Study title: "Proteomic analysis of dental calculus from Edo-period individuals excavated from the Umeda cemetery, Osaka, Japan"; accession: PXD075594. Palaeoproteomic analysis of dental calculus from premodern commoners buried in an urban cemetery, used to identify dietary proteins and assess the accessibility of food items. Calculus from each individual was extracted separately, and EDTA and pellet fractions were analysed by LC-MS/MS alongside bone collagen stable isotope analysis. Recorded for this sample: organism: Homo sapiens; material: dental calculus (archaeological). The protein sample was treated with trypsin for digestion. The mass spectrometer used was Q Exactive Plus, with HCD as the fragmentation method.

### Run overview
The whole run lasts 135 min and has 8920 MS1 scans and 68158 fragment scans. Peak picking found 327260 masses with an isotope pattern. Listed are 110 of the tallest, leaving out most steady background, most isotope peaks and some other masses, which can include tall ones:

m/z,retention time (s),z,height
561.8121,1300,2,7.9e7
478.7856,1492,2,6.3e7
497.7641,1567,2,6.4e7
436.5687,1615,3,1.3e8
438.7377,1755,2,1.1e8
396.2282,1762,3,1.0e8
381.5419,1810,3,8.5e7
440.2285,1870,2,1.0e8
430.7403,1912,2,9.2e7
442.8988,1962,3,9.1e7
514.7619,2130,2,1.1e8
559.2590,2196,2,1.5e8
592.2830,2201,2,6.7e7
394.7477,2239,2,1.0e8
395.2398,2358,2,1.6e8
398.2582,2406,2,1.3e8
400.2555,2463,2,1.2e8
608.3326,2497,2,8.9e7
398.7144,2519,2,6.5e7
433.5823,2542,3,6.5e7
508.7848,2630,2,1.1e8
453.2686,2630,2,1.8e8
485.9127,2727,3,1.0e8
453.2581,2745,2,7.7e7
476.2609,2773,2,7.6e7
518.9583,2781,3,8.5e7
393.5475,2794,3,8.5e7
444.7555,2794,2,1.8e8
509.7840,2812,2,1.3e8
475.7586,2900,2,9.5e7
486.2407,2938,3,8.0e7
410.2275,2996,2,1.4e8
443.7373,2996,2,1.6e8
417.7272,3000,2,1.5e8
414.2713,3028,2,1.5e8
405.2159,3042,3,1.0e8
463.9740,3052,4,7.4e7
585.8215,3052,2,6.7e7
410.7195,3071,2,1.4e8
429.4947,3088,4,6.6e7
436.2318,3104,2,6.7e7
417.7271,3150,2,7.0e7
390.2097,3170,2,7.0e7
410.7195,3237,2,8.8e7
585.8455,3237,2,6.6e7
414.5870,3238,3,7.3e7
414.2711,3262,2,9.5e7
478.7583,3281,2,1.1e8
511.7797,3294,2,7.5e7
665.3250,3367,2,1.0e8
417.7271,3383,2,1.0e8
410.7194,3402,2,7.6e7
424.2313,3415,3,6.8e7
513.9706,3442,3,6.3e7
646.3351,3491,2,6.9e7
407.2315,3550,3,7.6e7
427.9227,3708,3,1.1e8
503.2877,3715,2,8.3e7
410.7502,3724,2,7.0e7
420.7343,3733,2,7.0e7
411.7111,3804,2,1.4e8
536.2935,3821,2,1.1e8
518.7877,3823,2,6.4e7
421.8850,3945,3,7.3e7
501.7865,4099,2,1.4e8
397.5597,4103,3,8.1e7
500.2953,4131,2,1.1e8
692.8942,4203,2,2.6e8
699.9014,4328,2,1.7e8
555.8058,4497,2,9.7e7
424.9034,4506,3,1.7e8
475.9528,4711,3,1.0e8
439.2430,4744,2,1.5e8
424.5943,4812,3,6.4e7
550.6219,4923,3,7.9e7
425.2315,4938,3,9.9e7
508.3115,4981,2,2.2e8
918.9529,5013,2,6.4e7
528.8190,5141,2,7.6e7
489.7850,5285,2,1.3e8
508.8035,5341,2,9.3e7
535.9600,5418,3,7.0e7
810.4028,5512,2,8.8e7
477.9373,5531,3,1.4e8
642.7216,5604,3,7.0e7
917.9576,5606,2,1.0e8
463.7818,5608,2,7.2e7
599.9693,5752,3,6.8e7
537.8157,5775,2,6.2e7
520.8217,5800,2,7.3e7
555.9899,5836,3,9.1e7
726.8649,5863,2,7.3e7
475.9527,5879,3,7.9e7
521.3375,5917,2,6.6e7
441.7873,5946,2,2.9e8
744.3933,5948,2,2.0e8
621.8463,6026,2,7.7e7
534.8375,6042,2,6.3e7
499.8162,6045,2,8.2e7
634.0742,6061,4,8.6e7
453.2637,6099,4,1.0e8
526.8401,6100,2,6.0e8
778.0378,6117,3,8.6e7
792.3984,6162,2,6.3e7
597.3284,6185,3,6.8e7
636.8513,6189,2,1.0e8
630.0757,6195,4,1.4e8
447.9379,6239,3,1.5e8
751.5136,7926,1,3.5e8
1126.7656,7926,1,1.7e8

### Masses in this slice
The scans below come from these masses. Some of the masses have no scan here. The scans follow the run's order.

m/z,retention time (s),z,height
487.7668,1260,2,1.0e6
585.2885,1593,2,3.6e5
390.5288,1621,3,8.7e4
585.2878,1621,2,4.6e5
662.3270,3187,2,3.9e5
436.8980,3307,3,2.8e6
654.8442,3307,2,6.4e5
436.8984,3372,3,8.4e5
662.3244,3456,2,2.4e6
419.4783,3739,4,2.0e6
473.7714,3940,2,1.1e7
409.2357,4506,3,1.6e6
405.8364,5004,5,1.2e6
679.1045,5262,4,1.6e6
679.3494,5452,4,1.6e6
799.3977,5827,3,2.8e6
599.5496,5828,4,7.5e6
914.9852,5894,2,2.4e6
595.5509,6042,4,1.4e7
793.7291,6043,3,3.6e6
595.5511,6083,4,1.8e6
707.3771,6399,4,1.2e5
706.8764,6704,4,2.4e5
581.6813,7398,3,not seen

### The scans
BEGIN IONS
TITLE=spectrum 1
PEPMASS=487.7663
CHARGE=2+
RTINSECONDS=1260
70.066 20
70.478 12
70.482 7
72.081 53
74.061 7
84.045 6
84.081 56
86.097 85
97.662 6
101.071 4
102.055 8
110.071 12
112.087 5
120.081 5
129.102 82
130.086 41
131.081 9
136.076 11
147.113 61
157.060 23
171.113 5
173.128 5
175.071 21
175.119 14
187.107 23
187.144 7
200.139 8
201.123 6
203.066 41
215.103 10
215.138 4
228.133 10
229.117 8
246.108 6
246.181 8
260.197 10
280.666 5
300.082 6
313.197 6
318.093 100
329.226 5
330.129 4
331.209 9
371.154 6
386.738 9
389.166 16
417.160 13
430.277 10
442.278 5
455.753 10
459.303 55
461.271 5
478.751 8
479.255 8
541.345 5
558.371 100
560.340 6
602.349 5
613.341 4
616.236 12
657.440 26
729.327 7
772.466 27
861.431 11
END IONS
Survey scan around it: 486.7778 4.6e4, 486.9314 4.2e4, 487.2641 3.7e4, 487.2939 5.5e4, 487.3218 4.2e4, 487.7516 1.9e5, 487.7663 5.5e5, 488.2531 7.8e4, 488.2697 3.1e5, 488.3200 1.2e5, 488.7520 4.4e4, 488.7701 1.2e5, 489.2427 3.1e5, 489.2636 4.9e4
Sequence: SDDVVGRVK 99%
Fragment annotation:
147.113 y_1
246.181 y_2
459.303 y_4
558.371 y_5
657.440 y_6
329.226 y_6^2
772.466 y_7
386.738 y_7^2
203.066 b_2
318.093 b_3
417.160 b_4
129.102 y_1-H2O
130.086 y_1-NH3
442.278 y_4-NH3
541.345 y_5-NH3
300.082 b_3-H2O
175.071 a_2
389.166 a_4
479.255 precursor-NH3^2
187.107 int DV-CO
215.103 int DV
313.197 int VGR
330.129 int DDV
72.081 immonium V
84.081 immonium K-NH3
112.087 immonium R-NH3

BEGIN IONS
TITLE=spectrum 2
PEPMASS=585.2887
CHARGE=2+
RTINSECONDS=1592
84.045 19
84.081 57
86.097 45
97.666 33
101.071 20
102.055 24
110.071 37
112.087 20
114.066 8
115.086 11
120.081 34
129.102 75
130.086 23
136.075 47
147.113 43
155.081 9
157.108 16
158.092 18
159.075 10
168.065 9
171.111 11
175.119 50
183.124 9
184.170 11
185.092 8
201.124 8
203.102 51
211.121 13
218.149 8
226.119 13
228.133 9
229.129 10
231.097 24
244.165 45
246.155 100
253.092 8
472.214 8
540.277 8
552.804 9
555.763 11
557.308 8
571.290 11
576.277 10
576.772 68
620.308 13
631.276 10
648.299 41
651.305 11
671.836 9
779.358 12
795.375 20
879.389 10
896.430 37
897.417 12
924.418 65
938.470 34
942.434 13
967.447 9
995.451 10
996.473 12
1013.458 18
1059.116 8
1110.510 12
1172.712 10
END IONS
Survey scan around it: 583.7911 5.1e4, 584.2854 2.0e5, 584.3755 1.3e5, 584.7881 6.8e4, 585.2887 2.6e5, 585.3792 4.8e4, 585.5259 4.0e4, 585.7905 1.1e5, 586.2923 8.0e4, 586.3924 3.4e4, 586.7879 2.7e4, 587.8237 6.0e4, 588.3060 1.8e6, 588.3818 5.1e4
Sequence: RAYQEFQ(deam)AR 99%
Fragment annotation:
175.119 y_1
246.155 y_2
651.305 y_5
779.358 y_6
942.434 y_7
1013.458 y_8
648.299 b_5
795.375 b_6
924.418 b_7
995.451 b_8
157.108 y_1-H2O
158.092 y_1-NH3
229.129 y_2-NH3
211.121 b_2-NH3
631.276 b_5-NH3
620.308 a_5
576.277 precursor-H2O^2
576.772 precursor-NH3^2
84.045 immonium E-H2O
101.071 immonium Q
102.055 immonium E
112.087 immonium R-NH3
120.081 immonium F
136.075 immonium Y

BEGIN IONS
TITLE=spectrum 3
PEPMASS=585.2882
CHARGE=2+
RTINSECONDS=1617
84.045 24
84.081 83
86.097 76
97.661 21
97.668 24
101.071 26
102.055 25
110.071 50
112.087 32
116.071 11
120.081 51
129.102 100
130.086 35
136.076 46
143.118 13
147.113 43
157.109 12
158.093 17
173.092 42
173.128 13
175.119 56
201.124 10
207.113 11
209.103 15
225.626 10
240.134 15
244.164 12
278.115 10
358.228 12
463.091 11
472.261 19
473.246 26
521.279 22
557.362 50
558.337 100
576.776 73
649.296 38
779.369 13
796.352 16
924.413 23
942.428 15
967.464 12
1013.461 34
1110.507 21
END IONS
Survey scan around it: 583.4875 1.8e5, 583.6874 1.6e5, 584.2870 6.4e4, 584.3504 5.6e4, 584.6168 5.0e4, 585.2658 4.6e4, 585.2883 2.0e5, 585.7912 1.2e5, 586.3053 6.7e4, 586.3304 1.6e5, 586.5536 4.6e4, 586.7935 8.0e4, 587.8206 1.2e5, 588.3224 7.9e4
Same precursor as scan 2 and at about the same time. A modification may sit on another residue here, which would move the fragments between the two sites. Shared peaks include that scan's b_7, y_1, y_6, y_7 and y_8.
Sequence: RAYQ(deam)EFQAR 98%
Fragment annotation:
175.119 y_1
521.279 y_4
779.369 y_6
942.428 y_7
1013.461 y_8
649.296 b_5
796.352 b_6
924.413 b_7
157.109 y_1-H2O
158.093 y_1-NH3
576.776 precursor-NH3^2
84.045 immonium E-H2O
101.071 immonium Q
102.055 immonium E
112.087 immonium R-NH3
120.081 immonium F
136.076 immonium Y

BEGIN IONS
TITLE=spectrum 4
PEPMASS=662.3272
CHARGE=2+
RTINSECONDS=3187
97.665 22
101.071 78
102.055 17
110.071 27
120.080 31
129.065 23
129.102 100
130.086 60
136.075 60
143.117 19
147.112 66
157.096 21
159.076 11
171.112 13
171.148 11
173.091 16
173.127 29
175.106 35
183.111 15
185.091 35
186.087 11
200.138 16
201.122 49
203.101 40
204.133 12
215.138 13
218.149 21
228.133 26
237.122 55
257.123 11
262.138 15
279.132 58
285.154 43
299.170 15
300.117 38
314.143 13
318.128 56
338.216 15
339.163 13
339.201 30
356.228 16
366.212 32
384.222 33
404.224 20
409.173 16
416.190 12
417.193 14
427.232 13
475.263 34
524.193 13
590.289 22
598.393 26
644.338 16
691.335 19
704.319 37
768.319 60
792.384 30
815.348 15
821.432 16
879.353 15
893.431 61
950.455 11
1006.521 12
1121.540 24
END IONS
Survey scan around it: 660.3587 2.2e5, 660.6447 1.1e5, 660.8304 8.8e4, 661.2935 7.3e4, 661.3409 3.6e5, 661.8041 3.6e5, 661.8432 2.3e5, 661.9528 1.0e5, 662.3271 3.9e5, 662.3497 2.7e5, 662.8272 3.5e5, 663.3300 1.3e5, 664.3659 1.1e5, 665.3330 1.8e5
Sequence: TTDITTTDAWAK 99%
Fragment annotation:
147.112 y_1
218.149 y_2
404.224 y_3
475.263 y_4
590.289 y_5
691.335 y_6
792.384 y_7
893.431 y_8
1006.521 y_9
1121.540 y_10
203.101 b_2
318.128 b_3
129.102 y_1-H2O
130.086 y_1-NH3
200.138 y_2-H2O
201.122 y_2-NH3
185.091 b_2-H2O
300.117 b_3-H2O
175.106 a_2

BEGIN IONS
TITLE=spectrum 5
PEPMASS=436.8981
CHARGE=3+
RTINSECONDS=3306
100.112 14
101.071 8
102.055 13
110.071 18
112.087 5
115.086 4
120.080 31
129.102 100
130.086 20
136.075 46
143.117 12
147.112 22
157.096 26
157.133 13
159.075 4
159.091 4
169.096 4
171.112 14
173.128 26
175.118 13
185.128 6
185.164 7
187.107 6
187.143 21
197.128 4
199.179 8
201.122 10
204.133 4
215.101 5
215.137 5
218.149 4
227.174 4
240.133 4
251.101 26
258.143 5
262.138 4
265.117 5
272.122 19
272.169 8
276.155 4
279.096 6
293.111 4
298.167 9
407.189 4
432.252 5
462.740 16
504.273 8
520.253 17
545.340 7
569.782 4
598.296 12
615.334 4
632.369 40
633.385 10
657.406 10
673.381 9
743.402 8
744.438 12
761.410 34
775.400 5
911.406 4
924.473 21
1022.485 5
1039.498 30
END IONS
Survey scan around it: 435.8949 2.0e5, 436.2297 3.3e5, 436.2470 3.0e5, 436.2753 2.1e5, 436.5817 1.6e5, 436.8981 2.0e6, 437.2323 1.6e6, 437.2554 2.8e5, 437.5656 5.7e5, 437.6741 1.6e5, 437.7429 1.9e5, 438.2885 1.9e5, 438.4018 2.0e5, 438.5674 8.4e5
Sequence: IGVDYESLREK 99%
Fragment annotation:
147.112 y_1
276.155 y_2
432.252 y_3
545.340 y_4
632.369 y_5
761.410 y_6
924.473 y_7
462.740 y_7^2
1039.498 y_8
520.253 y_8^2
569.782 y_9^2
598.296 y_10^2
171.112 b_2
129.102 y_1-H2O
130.086 y_1-NH3
258.143 y_2-H2O
743.402 y_6-H2O
143.117 a_2
272.122 int GVD
102.055 immonium E
112.087 immonium R-NH3
136.075 immonium Y

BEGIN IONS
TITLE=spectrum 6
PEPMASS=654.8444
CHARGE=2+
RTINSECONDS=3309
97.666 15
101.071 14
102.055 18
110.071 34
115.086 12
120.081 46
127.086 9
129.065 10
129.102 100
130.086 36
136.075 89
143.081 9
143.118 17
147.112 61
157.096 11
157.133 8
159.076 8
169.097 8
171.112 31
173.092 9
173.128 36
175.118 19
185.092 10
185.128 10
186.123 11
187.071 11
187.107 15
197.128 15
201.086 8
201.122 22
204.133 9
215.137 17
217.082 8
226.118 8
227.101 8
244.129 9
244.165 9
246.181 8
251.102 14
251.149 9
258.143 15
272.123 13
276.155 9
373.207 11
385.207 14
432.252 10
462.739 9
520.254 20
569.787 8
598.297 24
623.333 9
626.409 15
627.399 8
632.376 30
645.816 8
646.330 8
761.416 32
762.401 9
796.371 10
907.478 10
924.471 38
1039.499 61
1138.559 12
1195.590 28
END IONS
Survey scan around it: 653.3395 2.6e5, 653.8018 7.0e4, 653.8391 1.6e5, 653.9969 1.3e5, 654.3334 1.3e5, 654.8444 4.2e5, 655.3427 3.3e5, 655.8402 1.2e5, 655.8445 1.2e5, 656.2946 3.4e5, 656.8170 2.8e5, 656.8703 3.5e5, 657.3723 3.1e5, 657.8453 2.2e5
Same neutral mass as scan 5, in a different charge state and at about the same time. Shared peaks include scan 5's y_5, y_6, y_7, y_7^2, y_8, y_8^2, y_9^2 and y_10^2.
Sequence: IGVDYESLREK 99%
Fragment annotation:
147.112 y_1
276.155 y_2
432.252 y_3
632.376 y_5
761.416 y_6
924.471 y_7
462.739 y_7^2
1039.499 y_8
520.254 y_8^2
1138.559 y_9
569.787 y_9^2
1195.590 y_10
598.297 y_10^2
171.112 b_2
385.207 b_4
129.102 y_1-H2O
130.086 y_1-NH3
258.143 y_2-H2O
143.118 a_2
646.330 precursor-NH3^2
157.096 int GV
173.128 int SL-CO
201.122 int SL
217.082 int ES
272.123 int GVD
102.055 immonium E
136.075 immonium Y

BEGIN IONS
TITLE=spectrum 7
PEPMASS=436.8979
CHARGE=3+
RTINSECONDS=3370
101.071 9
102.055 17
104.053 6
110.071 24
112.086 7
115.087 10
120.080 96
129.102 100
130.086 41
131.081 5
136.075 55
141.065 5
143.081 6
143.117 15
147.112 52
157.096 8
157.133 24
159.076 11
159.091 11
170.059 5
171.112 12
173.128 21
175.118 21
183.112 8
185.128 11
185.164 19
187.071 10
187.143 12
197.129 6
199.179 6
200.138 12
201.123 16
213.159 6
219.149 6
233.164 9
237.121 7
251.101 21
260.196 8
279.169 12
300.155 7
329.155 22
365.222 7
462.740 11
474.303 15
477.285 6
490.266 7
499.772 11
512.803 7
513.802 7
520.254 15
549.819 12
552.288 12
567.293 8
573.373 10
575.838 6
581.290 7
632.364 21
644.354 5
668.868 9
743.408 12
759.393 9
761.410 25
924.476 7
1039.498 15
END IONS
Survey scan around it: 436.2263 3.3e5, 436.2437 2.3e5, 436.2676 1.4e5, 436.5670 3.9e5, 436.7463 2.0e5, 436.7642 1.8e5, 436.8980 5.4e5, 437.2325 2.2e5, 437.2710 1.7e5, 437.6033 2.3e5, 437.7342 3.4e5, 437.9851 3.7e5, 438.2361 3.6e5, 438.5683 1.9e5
Same precursor as scan 5. Shared peaks include that scan's b_2, y_1, y_5, y_6, y_7, y_7^2, y_8 and y_8^2.
Sequence: IGVDYESLREK 99%
Fragment annotation:
147.112 y_1
632.364 y_5
761.410 y_6
924.476 y_7
462.740 y_7^2
1039.498 y_8
520.254 y_8^2
171.112 b_2
129.102 y_1-H2O
130.086 y_1-NH3
143.117 a_2
102.055 immonium E
112.086 immonium R-NH3
136.075 immonium Y

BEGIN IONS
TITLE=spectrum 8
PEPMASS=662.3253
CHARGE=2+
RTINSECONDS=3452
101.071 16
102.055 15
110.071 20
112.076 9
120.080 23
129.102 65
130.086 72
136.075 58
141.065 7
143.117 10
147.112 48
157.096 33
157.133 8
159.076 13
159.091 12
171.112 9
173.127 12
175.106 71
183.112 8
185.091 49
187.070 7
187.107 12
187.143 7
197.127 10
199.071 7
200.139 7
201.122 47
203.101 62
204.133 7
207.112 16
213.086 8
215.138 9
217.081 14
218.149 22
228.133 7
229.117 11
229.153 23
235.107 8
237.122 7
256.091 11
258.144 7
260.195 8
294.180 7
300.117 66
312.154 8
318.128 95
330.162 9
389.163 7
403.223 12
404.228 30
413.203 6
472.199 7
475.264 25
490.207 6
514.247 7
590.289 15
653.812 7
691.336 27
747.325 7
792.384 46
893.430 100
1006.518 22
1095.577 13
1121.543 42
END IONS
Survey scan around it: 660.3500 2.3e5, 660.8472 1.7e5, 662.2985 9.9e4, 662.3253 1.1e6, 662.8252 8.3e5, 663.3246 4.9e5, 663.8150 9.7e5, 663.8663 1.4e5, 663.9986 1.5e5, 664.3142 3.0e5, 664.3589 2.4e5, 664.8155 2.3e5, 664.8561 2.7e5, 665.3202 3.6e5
The same precursor as scan 4, but 4 min later. Shared peaks include scan 4's y_3, y_4, y_5, y_6, y_7, y_8, y_9 and y_10.
Sequence: TTDITTTDAWAK 99%
Fragment annotation:
147.112 y_1
218.149 y_2
404.228 y_3
475.264 y_4
590.289 y_5
691.336 y_6
792.384 y_7
893.430 y_8
1006.518 y_9
1121.543 y_10
203.101 b_2
318.128 b_3
129.102 y_1-H2O
130.086 y_1-NH3
200.139 y_2-H2O
201.122 y_2-NH3
185.091 b_2-H2O
300.117 b_3-H2O
413.203 b_4-H2O
514.247 b_5-H2O
175.106 a_2
653.812 precursor-NH3^2
159.076 int DA-CO
187.070 int DA
187.143 int IT-CO
197.127 int IT-H2O
199.071 int TD-H2O
215.138 int IT
217.081 int TD
229.117 int DI
312.154 int TDI-H2O
330.162 int TDI
389.163 int TTDA
159.091 immonium W

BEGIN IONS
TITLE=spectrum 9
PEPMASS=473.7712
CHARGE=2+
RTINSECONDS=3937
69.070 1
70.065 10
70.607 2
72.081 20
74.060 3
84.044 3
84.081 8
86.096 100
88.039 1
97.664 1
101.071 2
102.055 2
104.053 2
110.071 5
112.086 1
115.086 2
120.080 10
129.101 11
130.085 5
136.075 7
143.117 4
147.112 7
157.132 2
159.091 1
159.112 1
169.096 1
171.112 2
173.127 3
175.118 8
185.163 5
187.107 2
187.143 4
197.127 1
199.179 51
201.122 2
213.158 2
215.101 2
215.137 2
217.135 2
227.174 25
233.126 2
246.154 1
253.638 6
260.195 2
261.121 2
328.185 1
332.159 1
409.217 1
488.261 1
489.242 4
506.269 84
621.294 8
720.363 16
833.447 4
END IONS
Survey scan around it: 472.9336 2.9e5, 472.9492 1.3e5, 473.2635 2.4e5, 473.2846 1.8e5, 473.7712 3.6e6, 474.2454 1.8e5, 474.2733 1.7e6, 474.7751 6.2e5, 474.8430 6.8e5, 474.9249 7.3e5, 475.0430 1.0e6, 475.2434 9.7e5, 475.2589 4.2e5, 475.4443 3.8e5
Sequence: LLVDPYAR 98%
Fragment annotation:
175.118 y_1
246.154 y_2
409.217 y_3
506.269 y_4
253.638 y_4^2
621.294 y_5
720.363 y_6
833.447 y_7
227.174 b_2
488.261 y_4-H2O
489.242 y_4-NH3
199.179 a_2
185.163 int LV-CO
187.107 int VD-CO
213.158 int LV
215.101 int VD
233.126 int PY-CO
261.121 int PY
328.185 int LVD
332.159 int PYA
70.065 immonium P
72.081 immonium V
86.096 immonium L/I
88.039 immonium D
112.086 immonium R-NH3
136.075 immonium Y

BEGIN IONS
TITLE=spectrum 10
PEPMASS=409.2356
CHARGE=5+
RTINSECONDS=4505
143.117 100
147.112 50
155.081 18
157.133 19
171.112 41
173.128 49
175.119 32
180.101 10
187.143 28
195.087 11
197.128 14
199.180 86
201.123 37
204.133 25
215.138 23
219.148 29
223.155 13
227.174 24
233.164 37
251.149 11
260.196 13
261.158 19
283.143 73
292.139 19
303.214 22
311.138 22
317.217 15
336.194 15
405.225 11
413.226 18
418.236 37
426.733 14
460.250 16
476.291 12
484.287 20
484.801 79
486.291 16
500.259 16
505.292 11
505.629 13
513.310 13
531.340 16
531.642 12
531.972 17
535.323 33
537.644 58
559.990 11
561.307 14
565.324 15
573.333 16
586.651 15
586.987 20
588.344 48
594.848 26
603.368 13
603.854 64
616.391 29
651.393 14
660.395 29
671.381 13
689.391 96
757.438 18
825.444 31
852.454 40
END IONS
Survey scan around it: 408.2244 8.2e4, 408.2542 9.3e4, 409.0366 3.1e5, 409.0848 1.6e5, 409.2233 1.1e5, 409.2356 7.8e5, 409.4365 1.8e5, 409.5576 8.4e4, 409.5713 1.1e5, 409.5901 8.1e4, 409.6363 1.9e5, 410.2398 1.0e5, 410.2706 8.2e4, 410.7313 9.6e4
Sequence: IGIMP(ox)GHIHTPGRIGIISR selected as M+1 65%; IGIM(ox)PGHIHTPGRIGIISR selected as M+1 35%
Too few site-determining ions to place the modification firmly.
Fragment annotation (first sequence):
175.119 y_1
484.801 y_9^2
535.323 y_10^2
603.854 y_11^2
660.395 y_12^2
486.291 y_13^3
757.438 y_14^2
505.292 y_14^3
586.651 y_16^3
171.112 b_2
476.291 y_9-NH3^2
594.848 y_11-H2O^2
651.393 y_12-H2O^2
825.444 b_16-NH3^2
143.117 a_2
505.629 y_14^3 13C
586.987 y_16^3 13C

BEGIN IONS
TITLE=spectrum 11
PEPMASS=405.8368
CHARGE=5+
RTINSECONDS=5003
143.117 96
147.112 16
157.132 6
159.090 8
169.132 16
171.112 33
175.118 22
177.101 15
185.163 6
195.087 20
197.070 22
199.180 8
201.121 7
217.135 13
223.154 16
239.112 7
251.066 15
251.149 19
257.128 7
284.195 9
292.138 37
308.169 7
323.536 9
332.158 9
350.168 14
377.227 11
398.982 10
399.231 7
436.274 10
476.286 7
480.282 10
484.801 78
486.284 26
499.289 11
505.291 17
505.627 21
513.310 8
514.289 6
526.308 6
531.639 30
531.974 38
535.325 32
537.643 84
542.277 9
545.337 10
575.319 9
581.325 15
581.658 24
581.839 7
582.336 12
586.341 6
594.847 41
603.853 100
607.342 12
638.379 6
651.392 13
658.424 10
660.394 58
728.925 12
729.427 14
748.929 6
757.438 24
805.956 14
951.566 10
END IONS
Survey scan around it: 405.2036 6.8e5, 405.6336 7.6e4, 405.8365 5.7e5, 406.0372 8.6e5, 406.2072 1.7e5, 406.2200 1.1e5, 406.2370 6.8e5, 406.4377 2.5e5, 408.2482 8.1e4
Sequence: IGIMPGHIHTPGRIGIISR 99%
Fragment annotation:
175.118 y_1
545.337 y_5
658.424 y_6
436.274 y_8^2
484.801 y_9^2
323.536 y_9^3
535.325 y_10^2
603.853 y_11^2
660.394 y_12^2
728.925 y_13^2
486.284 y_13^3
757.438 y_14^2
505.291 y_14^3
805.956 y_15^2
537.643 y_15^3
581.325 y_16^3
171.112 b_2
284.195 b_3
951.566 y_9-NH3
476.286 y_9-NH3^2
594.847 y_11-H2O^2
651.392 y_12-H2O^2
748.929 y_14-NH3^2
143.117 a_2
195.087 int GH
201.121 int IS
223.154 int HI-CO
239.112 int HT
251.149 int HI
292.138 int PGH
308.169 int GHI
542.277 int PGHIH
505.627 y_14^3 13C
581.658 y_16^3 13C
729.427 y_13^2 13C

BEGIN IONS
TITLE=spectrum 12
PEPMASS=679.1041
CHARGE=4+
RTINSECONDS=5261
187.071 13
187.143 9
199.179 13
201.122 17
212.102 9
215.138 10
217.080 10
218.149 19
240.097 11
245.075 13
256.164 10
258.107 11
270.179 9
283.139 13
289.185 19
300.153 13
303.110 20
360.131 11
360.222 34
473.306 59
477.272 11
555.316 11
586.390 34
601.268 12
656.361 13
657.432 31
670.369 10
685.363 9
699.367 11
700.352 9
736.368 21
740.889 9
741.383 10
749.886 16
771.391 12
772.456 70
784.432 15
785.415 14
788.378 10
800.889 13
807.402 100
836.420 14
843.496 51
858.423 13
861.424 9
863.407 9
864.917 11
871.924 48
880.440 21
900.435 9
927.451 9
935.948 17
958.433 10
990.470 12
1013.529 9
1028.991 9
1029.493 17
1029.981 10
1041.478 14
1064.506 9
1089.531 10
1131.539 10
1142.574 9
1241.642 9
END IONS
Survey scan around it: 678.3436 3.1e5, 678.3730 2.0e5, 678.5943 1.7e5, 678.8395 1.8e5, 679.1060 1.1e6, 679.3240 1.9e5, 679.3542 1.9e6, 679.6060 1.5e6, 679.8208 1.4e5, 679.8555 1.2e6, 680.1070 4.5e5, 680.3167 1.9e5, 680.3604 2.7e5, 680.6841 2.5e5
Sequence: AAC(cam)AQVNKDRGLLTDEQADAIIAAAK 99%
Fragment annotation:
218.149 y_2
289.185 y_3
360.222 y_4
473.306 y_5
586.390 y_6
657.432 y_7
772.456 y_8
843.496 y_9
303.110 b_3
601.268 b_6
958.433 b_9
699.367 b_13^2
749.886 b_14^2
807.402 b_15^2
871.924 b_16^2
935.948 b_17^2
1028.991 b_19^2
1064.506 b_20^2
201.122 y_2-NH3
477.272 y_10-H2O^2
740.889 b_14-H2O^2
741.383 b_14-NH3^2
863.407 b_16-NH3^2
927.451 b_17-NH3^2
187.071 int AD
187.143 int LT-CO
215.138 int LT
217.080 int TD
240.097 int EQ-H2O
245.075 int DE
256.164 int IAA
258.107 int EQ
300.153 int DAI
360.131 int C(cam)AQ
1029.493 b_19^2 13C

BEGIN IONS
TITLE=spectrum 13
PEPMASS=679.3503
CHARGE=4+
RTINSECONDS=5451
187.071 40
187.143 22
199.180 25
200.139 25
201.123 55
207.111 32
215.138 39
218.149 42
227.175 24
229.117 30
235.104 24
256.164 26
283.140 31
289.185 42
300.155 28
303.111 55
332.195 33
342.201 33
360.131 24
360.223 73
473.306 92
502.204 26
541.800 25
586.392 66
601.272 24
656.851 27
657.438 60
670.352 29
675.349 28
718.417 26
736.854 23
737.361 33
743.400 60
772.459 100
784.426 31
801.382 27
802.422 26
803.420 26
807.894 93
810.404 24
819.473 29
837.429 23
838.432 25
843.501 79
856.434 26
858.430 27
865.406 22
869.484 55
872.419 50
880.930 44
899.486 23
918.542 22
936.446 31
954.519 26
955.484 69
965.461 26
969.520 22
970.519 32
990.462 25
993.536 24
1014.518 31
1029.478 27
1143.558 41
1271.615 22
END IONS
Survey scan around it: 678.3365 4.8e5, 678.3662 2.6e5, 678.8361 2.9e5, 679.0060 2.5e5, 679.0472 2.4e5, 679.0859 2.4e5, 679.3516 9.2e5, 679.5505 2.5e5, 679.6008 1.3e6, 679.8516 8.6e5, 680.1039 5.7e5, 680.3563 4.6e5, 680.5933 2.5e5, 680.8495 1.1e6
Against scan 12, this peptide measures about 0.98 Da heavier. The peaks in common include scan 12's y_2, y_3, y_4, y_5, y_6, y_7, y_8 and y_9. Shifted by that mass, divided by the ion's charge: scan 12's b_15^2 to 807.894, b_16^2 to 872.419, b_17^2 to 936.446, b_19^2 to 1029.478.
Sequence: AAC(cam)AQVN(deam)KDRGLLTDEQADAIIAAAK 85%
Fragment annotation:
218.149 y_2
289.185 y_3
360.223 y_4
473.306 y_5
586.392 y_6
657.438 y_7
772.459 y_8
843.501 y_9
303.111 b_3
502.204 b_5
601.272 b_6
807.894 b_15^2
872.419 b_16^2
936.446 b_17^2
1029.478 b_19^2
200.139 y_2-H2O
201.123 y_2-NH3
954.519 y_10-NH3
541.800 y_11-H2O^2
869.484 y_17-H2O^2
187.071 int AD
187.143 int LT-CO
199.180 int LL-CO
215.138 int LT
227.175 int LL
256.164 int IAA
300.155 int DAI
360.131 int C(cam)AQ

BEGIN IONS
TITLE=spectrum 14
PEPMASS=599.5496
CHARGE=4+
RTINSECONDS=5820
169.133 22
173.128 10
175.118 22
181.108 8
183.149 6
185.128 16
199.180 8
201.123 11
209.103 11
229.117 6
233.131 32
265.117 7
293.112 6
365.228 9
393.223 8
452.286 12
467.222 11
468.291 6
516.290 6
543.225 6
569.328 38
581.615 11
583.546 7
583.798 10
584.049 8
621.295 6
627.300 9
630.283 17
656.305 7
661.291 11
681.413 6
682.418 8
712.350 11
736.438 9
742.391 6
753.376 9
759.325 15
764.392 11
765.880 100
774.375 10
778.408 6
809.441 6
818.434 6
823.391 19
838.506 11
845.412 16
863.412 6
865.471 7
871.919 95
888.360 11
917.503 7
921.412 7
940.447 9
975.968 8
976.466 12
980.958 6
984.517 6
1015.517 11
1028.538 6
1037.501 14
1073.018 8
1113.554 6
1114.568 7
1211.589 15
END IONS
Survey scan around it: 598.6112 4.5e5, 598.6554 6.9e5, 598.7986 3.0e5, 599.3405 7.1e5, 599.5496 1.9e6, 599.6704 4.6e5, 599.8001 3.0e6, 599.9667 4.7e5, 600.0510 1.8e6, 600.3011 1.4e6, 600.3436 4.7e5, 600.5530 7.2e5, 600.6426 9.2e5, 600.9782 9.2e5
Sequence: M(ox)IALAHPDYRPLLEEYYER 99%
Fragment annotation:
175.118 y_1
467.222 y_3
630.283 y_4
759.325 y_5
888.360 y_6
1211.589 y_9
765.880 y_11^2
823.391 y_12^2
871.919 y_13^2
581.615 y_13^3
940.447 y_14^2
627.300 y_14^3
975.968 y_15^2
712.350 y_17^3
863.412 y_13-NH3^2
452.286 b_5-CH4SO
1037.501 b_17-H2O^2
233.131 a_2
583.546 precursor-CH4SO^4
181.108 int AH-CO
185.128 int IA
209.103 int AH
265.117 int EY-CO
293.112 int EY
393.223 int ALAH
583.798 precursor-CH4SO^4 13C
584.049 precursor-CH4SO^4 13C2
976.466 y_15^2 13C

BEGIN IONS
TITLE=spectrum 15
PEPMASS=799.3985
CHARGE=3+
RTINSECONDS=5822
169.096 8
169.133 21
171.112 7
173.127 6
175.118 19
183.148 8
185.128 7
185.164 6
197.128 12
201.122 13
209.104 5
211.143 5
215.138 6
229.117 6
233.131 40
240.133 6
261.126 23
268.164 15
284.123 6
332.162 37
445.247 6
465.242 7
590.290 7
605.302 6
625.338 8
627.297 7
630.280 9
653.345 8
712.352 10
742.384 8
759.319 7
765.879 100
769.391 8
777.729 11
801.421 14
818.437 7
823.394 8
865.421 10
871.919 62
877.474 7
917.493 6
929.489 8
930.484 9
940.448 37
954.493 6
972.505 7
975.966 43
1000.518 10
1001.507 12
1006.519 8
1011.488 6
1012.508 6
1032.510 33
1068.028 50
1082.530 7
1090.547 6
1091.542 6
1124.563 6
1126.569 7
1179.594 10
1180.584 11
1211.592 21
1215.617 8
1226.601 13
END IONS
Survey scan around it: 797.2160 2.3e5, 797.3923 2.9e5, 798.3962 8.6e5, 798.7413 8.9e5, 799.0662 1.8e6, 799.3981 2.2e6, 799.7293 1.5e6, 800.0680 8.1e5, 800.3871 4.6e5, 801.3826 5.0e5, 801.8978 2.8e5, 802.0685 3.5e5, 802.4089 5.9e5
Sequence: M(ox)IALAHPDYRPLLEEYYER selected as M+1 99%
Fragment annotation:
175.118 y_1
630.280 y_4
1211.592 y_9
765.879 y_11^2
823.394 y_12^2
871.919 y_13^2
940.448 y_14^2
975.966 y_15^2
1032.510 y_16^2
1068.028 y_17^2
712.352 y_17^3
1124.563 y_18^2
261.126 b_2
332.162 b_3
445.247 b_4
653.345 b_6
865.421 b_8
197.128 b_2-CH4SO
268.164 b_3-CH4SO
801.421 b_8-CH4SO
233.131 a_2
777.729 precursor-CH4SO^3
183.148 int PL-CO
185.128 int IA
209.104 int AH
211.143 int PL
742.384 int PDYRPL

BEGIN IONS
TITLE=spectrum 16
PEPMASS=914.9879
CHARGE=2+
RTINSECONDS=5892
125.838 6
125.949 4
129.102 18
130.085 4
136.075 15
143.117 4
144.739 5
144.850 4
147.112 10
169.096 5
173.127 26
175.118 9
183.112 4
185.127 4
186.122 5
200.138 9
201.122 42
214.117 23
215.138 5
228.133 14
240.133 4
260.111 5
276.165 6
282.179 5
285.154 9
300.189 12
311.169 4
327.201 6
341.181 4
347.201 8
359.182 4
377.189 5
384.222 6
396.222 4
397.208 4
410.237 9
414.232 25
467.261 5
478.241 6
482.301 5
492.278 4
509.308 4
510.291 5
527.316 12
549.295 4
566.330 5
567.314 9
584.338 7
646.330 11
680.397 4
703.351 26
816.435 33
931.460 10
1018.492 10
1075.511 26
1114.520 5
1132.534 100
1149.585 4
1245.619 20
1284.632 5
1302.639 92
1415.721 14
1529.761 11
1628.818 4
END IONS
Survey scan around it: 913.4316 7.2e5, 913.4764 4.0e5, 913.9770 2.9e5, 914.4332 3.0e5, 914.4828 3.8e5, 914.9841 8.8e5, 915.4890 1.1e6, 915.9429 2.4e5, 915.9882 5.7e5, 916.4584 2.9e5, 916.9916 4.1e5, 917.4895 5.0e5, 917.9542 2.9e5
Sequence: TVVNIGIGGSDLGPAMATR 90%
Fragment annotation:
175.118 y_1
276.165 y_2
347.201 y_3
478.241 y_4
646.330 y_6
703.351 y_7
816.435 y_8
931.460 y_9
1018.492 y_10
1075.511 y_11
1132.534 y_12
1245.619 y_13
1302.639 y_14
1415.721 y_15
1529.761 y_16
1628.818 y_17
201.122 b_2
300.189 b_3
414.232 b_4
527.316 b_5
584.338 b_6
1114.520 y_12-H2O
1284.632 y_14-H2O
183.112 b_2-H2O
282.179 b_3-H2O
396.222 b_4-H2O
397.208 b_4-NH3
509.308 b_5-H2O
510.291 b_5-NH3
566.330 b_6-H2O
567.314 b_6-NH3
680.397 b_7-NH3
173.127 a_2
169.096 int PA
186.122 int VN-CO
200.138 int NI-CO
214.117 int VN
228.133 int NI
285.154 int NIG
327.201 int VNI
384.222 int VNIG

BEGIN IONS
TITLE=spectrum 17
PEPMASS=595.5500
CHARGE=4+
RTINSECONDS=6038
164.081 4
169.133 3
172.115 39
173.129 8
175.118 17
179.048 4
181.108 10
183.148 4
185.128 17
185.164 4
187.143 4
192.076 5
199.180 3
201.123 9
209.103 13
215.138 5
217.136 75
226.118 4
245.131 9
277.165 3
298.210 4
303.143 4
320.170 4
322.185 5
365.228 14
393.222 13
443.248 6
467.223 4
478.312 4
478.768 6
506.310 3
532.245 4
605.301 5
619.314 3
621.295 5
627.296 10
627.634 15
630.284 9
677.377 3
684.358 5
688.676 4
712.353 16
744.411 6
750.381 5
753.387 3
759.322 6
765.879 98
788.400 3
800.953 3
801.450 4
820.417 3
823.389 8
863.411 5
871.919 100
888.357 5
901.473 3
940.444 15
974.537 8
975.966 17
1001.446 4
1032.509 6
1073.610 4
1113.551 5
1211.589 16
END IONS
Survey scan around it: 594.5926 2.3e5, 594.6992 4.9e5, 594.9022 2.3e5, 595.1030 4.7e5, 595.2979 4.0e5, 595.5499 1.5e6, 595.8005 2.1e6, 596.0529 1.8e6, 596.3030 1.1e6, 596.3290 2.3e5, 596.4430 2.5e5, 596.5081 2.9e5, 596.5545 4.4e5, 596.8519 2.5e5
Compared with scan 14, the neutral mass is about 16.00 Da lighter. Recurring here: scan 14's y_9, y_11^2, y_12^2, y_13^2, y_14^2, y_14^3, y_15^2 and y_17^3.
Sequence: MIALAHPDYRPLLEEYYER 99%
Fragment annotation:
175.118 y_1
467.223 y_3
630.284 y_4
759.322 y_5
1001.446 y_7
1211.589 y_9
765.879 y_11^2
823.389 y_12^2
871.919 y_13^2
940.444 y_14^2
627.296 y_14^3
975.966 y_15^2
1032.509 y_16^2
688.676 y_16^3
712.353 y_17^3
245.131 b_2
863.411 y_13-NH3^2
217.136 a_2
181.108 int AH-CO
185.128 int IA
209.103 int AH
298.210 int IAL
320.170 int YR
322.185 int LAH
393.222 int ALAH
532.245 int PDYR
627.634 y_14^3 13C

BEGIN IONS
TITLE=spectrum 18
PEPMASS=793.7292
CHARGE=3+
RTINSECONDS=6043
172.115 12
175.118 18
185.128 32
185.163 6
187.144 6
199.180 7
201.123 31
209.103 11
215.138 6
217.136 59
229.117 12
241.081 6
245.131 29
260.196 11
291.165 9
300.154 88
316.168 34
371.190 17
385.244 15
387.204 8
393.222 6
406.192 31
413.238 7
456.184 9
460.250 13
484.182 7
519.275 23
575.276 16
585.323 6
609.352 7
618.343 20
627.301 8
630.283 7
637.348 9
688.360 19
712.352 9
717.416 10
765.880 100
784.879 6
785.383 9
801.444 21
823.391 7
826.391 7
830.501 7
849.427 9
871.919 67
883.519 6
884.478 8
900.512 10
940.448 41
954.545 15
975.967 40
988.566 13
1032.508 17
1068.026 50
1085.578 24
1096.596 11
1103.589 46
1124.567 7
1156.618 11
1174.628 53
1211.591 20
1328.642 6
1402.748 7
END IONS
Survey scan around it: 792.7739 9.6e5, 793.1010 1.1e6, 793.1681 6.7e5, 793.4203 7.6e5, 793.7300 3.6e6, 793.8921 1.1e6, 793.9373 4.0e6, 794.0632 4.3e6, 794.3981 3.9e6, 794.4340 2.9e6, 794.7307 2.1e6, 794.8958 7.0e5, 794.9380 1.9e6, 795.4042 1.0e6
Same neutral mass as scan 17, in a different charge state and at about the same time. Shared peaks include scan 17's y_9, y_11^2, y_12^2, y_13^2, y_14^2, y_15^2, y_16^2 and y_17^3.
Sequence: MIALAHPDYRPLLEEYYER 99%
Fragment annotation:
175.118 y_1
630.283 y_4
1211.591 y_9
765.880 y_11^2
823.391 y_12^2
871.919 y_13^2
940.448 y_14^2
975.967 y_15^2
1032.508 y_16^2
1068.026 y_17^2
712.352 y_17^3
1124.567 y_18^2
245.131 b_2
316.168 b_3
637.348 b_6
849.427 b_8
217.136 a_2
609.352 a_6
185.128 int IA
209.103 int AH
393.222 int ALAH
Probable co-eluting peptide: ATDSAVLHDYDGSFVILDSTPR, 3+, precursor 793.72. Ions: y_4 460.250, y_5 575.276, y_6 688.360, y_7 801.444, y_8 900.512

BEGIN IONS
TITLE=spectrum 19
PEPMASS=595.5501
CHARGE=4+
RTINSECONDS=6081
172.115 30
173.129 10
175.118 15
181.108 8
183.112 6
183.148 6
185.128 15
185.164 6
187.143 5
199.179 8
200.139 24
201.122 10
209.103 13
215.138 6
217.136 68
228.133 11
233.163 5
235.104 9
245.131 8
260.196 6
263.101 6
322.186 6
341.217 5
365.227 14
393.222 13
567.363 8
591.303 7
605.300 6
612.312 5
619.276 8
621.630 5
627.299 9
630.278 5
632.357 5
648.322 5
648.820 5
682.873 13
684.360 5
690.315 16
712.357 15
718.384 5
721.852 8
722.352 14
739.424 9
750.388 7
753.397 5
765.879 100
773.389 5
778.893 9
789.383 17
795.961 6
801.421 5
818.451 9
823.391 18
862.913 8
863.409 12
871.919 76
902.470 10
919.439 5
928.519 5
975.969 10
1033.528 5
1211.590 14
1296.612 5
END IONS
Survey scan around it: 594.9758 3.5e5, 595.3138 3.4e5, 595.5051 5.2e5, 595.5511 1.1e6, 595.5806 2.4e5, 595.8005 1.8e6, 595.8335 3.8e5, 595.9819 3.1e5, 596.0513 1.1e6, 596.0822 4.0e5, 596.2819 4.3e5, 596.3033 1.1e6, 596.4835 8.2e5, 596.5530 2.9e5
Same precursor as scan 17. Recurring here: scan 17's y_1, y_9, y_11^2, y_12^2, y_13^2, y_14^3, y_15^2 and y_17^3.
Sequence: MIALAHPDYRPLLEEYYER 99%
Fragment annotation:
175.118 y_1
1211.590 y_9
765.879 y_11^2
823.391 y_12^2
871.919 y_13^2
627.299 y_14^3
975.969 y_15^2
712.357 y_17^3
245.131 b_2
862.913 y_13-H2O^2
863.409 y_13-NH3^2
217.136 a_2
181.108 int AH-CO
185.128 int IA
209.103 int AH
322.186 int LAH
393.222 int ALAH

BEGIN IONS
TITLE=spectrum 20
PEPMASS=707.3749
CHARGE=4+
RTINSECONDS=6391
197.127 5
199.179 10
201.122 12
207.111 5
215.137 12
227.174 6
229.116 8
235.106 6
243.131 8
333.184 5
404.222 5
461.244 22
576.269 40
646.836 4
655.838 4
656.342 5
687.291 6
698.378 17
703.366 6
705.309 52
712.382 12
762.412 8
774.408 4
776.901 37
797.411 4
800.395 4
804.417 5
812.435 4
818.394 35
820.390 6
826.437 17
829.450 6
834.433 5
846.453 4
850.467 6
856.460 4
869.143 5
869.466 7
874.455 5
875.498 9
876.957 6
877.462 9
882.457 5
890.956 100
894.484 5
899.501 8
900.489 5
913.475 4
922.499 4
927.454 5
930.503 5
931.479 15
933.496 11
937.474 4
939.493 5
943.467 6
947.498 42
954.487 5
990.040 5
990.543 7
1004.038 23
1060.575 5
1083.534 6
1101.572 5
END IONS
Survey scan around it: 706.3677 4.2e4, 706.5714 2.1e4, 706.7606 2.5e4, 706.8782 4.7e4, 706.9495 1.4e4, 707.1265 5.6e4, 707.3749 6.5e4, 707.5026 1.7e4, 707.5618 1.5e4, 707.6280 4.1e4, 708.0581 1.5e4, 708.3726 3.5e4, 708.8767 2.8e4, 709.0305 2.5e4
Sequence: AREILDSRGNPTLEVEILLEDGASAR selected as M+2 99%
Fragment annotation:
333.184 y_3
404.222 y_4
461.244 y_5
576.269 y_6
705.309 y_7
818.394 y_8
931.479 y_9
698.378 b_6
655.838 b_12^2
712.382 b_13^2
776.901 b_14^2
826.437 b_15^2
890.956 b_16^2
947.498 b_17^2
1004.038 b_18^2
1060.575 b_19^2
913.475 y_9-H2O
646.836 b_12-H2O^2
197.127 int TL-H2O
199.179 int IL-CO
201.122 int LD-CO
215.137 int TL
227.174 int IL
229.116 int LD
243.131 int EI
656.342 b_12^2 13C

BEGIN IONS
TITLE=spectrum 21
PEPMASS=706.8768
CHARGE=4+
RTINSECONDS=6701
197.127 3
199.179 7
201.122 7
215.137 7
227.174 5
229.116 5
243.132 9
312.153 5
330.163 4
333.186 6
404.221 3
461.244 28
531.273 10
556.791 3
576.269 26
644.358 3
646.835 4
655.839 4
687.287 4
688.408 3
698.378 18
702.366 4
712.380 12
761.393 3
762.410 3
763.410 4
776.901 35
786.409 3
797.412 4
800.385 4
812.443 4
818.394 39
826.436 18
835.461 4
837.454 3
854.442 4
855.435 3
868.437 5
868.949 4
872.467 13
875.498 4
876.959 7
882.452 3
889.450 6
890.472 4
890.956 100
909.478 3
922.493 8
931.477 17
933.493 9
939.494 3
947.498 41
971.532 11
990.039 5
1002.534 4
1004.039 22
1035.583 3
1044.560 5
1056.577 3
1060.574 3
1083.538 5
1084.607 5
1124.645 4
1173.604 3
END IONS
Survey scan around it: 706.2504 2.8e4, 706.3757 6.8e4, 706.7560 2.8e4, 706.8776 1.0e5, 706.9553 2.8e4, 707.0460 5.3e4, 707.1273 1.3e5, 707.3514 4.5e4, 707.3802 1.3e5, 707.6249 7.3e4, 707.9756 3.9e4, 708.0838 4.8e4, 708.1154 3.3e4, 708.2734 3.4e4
Sequence: AREILDSRGNPTLEVEILLEDGASAR 99%
Fragment annotation:
333.186 y_3
404.221 y_4
461.244 y_5
576.269 y_6
818.394 y_8
931.477 y_9
1044.560 y_10
1173.604 y_11
698.378 b_6
556.791 b_10^2
655.839 b_12^2
712.380 b_13^2
776.901 b_14^2
826.436 b_15^2
890.956 b_16^2
947.498 b_17^2
1004.039 b_18^2
1060.574 b_19^2
800.385 y_8-H2O
646.835 b_12-H2O^2
702.366 precursor-H2O^4
197.127 int TL-H2O
199.179 int IL-CO
201.122 int LD-CO
215.137 int TL
227.174 int IL
229.116 int LD
243.132 int EI

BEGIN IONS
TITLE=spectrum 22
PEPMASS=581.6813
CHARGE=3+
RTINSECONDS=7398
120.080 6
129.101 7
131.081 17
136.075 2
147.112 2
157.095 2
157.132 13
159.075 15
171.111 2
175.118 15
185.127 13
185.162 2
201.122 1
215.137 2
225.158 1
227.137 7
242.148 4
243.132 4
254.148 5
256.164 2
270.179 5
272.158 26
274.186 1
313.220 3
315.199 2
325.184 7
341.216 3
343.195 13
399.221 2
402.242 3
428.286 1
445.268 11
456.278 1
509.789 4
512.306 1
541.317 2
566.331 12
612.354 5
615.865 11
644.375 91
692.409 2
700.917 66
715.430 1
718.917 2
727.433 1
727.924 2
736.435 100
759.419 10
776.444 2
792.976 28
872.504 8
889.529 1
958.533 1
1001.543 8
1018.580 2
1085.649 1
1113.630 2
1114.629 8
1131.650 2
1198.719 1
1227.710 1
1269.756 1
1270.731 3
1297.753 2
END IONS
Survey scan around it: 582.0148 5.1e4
Sequence: SAIALGVLELFARQVR 99%
Fragment annotation:
175.118 y_1
274.186 y_2
402.242 y_3
776.444 y_6
889.529 y_7
445.268 y_7^2
1018.580 y_8
509.789 y_8^2
1131.650 y_9
566.331 y_9^2
615.865 y_10^2
644.375 y_11^2
700.917 y_12^2
736.435 y_13^2
792.976 y_14^2
159.075 b_2
272.158 b_3
343.195 b_4
456.278 b_5
541.317 y_4-NH3
612.354 y_5-NH3
759.419 y_6-NH3
872.504 y_7-NH3
1001.543 y_8-NH3
692.409 y_12-NH3^2
727.433 y_13-H2O^2
727.924 y_13-NH3^2
254.148 b_3-H2O
325.184 b_4-H2O
131.081 a_2
315.199 a_4
428.286 a_5
129.101 int GV-CO
157.095 int GV
157.132 int AI-CO
171.111 int LG
185.127 int AI
215.137 int LE-CO
242.148 int ALG
243.132 int LE
256.164 int AIA
270.179 int LGV
341.216 int ALGV
399.221 int GVLE
120.080 immonium F

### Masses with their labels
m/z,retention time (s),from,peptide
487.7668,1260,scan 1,SDDVVGRVK
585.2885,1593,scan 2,RAYQEFQ(deam)AR
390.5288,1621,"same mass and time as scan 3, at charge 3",RAYQ(deam)EFQAR
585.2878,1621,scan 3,RAYQ(deam)EFQAR
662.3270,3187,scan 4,TTDITTTDAWAK
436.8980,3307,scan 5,IGVDYESLREK
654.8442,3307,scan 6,IGVDYESLREK
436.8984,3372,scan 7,IGVDYESLREK
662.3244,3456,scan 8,TTDITTTDAWAK
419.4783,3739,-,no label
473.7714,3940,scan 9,LLVDPYAR
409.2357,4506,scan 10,IGIMP(ox)GHIHTPGRIGIISR selected as M+1 (site uncertain)
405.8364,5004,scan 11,IGIMPGHIHTPGRIGIISR
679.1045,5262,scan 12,AAC(cam)AQVNKDRGLLTDEQADAIIAAAK
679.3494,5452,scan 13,AAC(cam)AQVN(deam)KDRGLLTDEQADAIIAAAK
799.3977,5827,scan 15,M(ox)IALAHPDYRPLLEEYYER selected as M+1
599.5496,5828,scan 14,M(ox)IALAHPDYRPLLEEYYER
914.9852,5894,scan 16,TVVNIGIGGSDLGPAMATR
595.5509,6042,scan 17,MIALAHPDYRPLLEEYYER
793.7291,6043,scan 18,MIALAHPDYRPLLEEYYER
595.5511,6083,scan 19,MIALAHPDYRPLLEEYYER
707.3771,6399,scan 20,AREILDSRGNPTLEVEILLEDGASAR selected as M+2
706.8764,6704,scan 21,AREILDSRGNPTLEVEILLEDGASAR
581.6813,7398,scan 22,SAIALGVLELFARQVR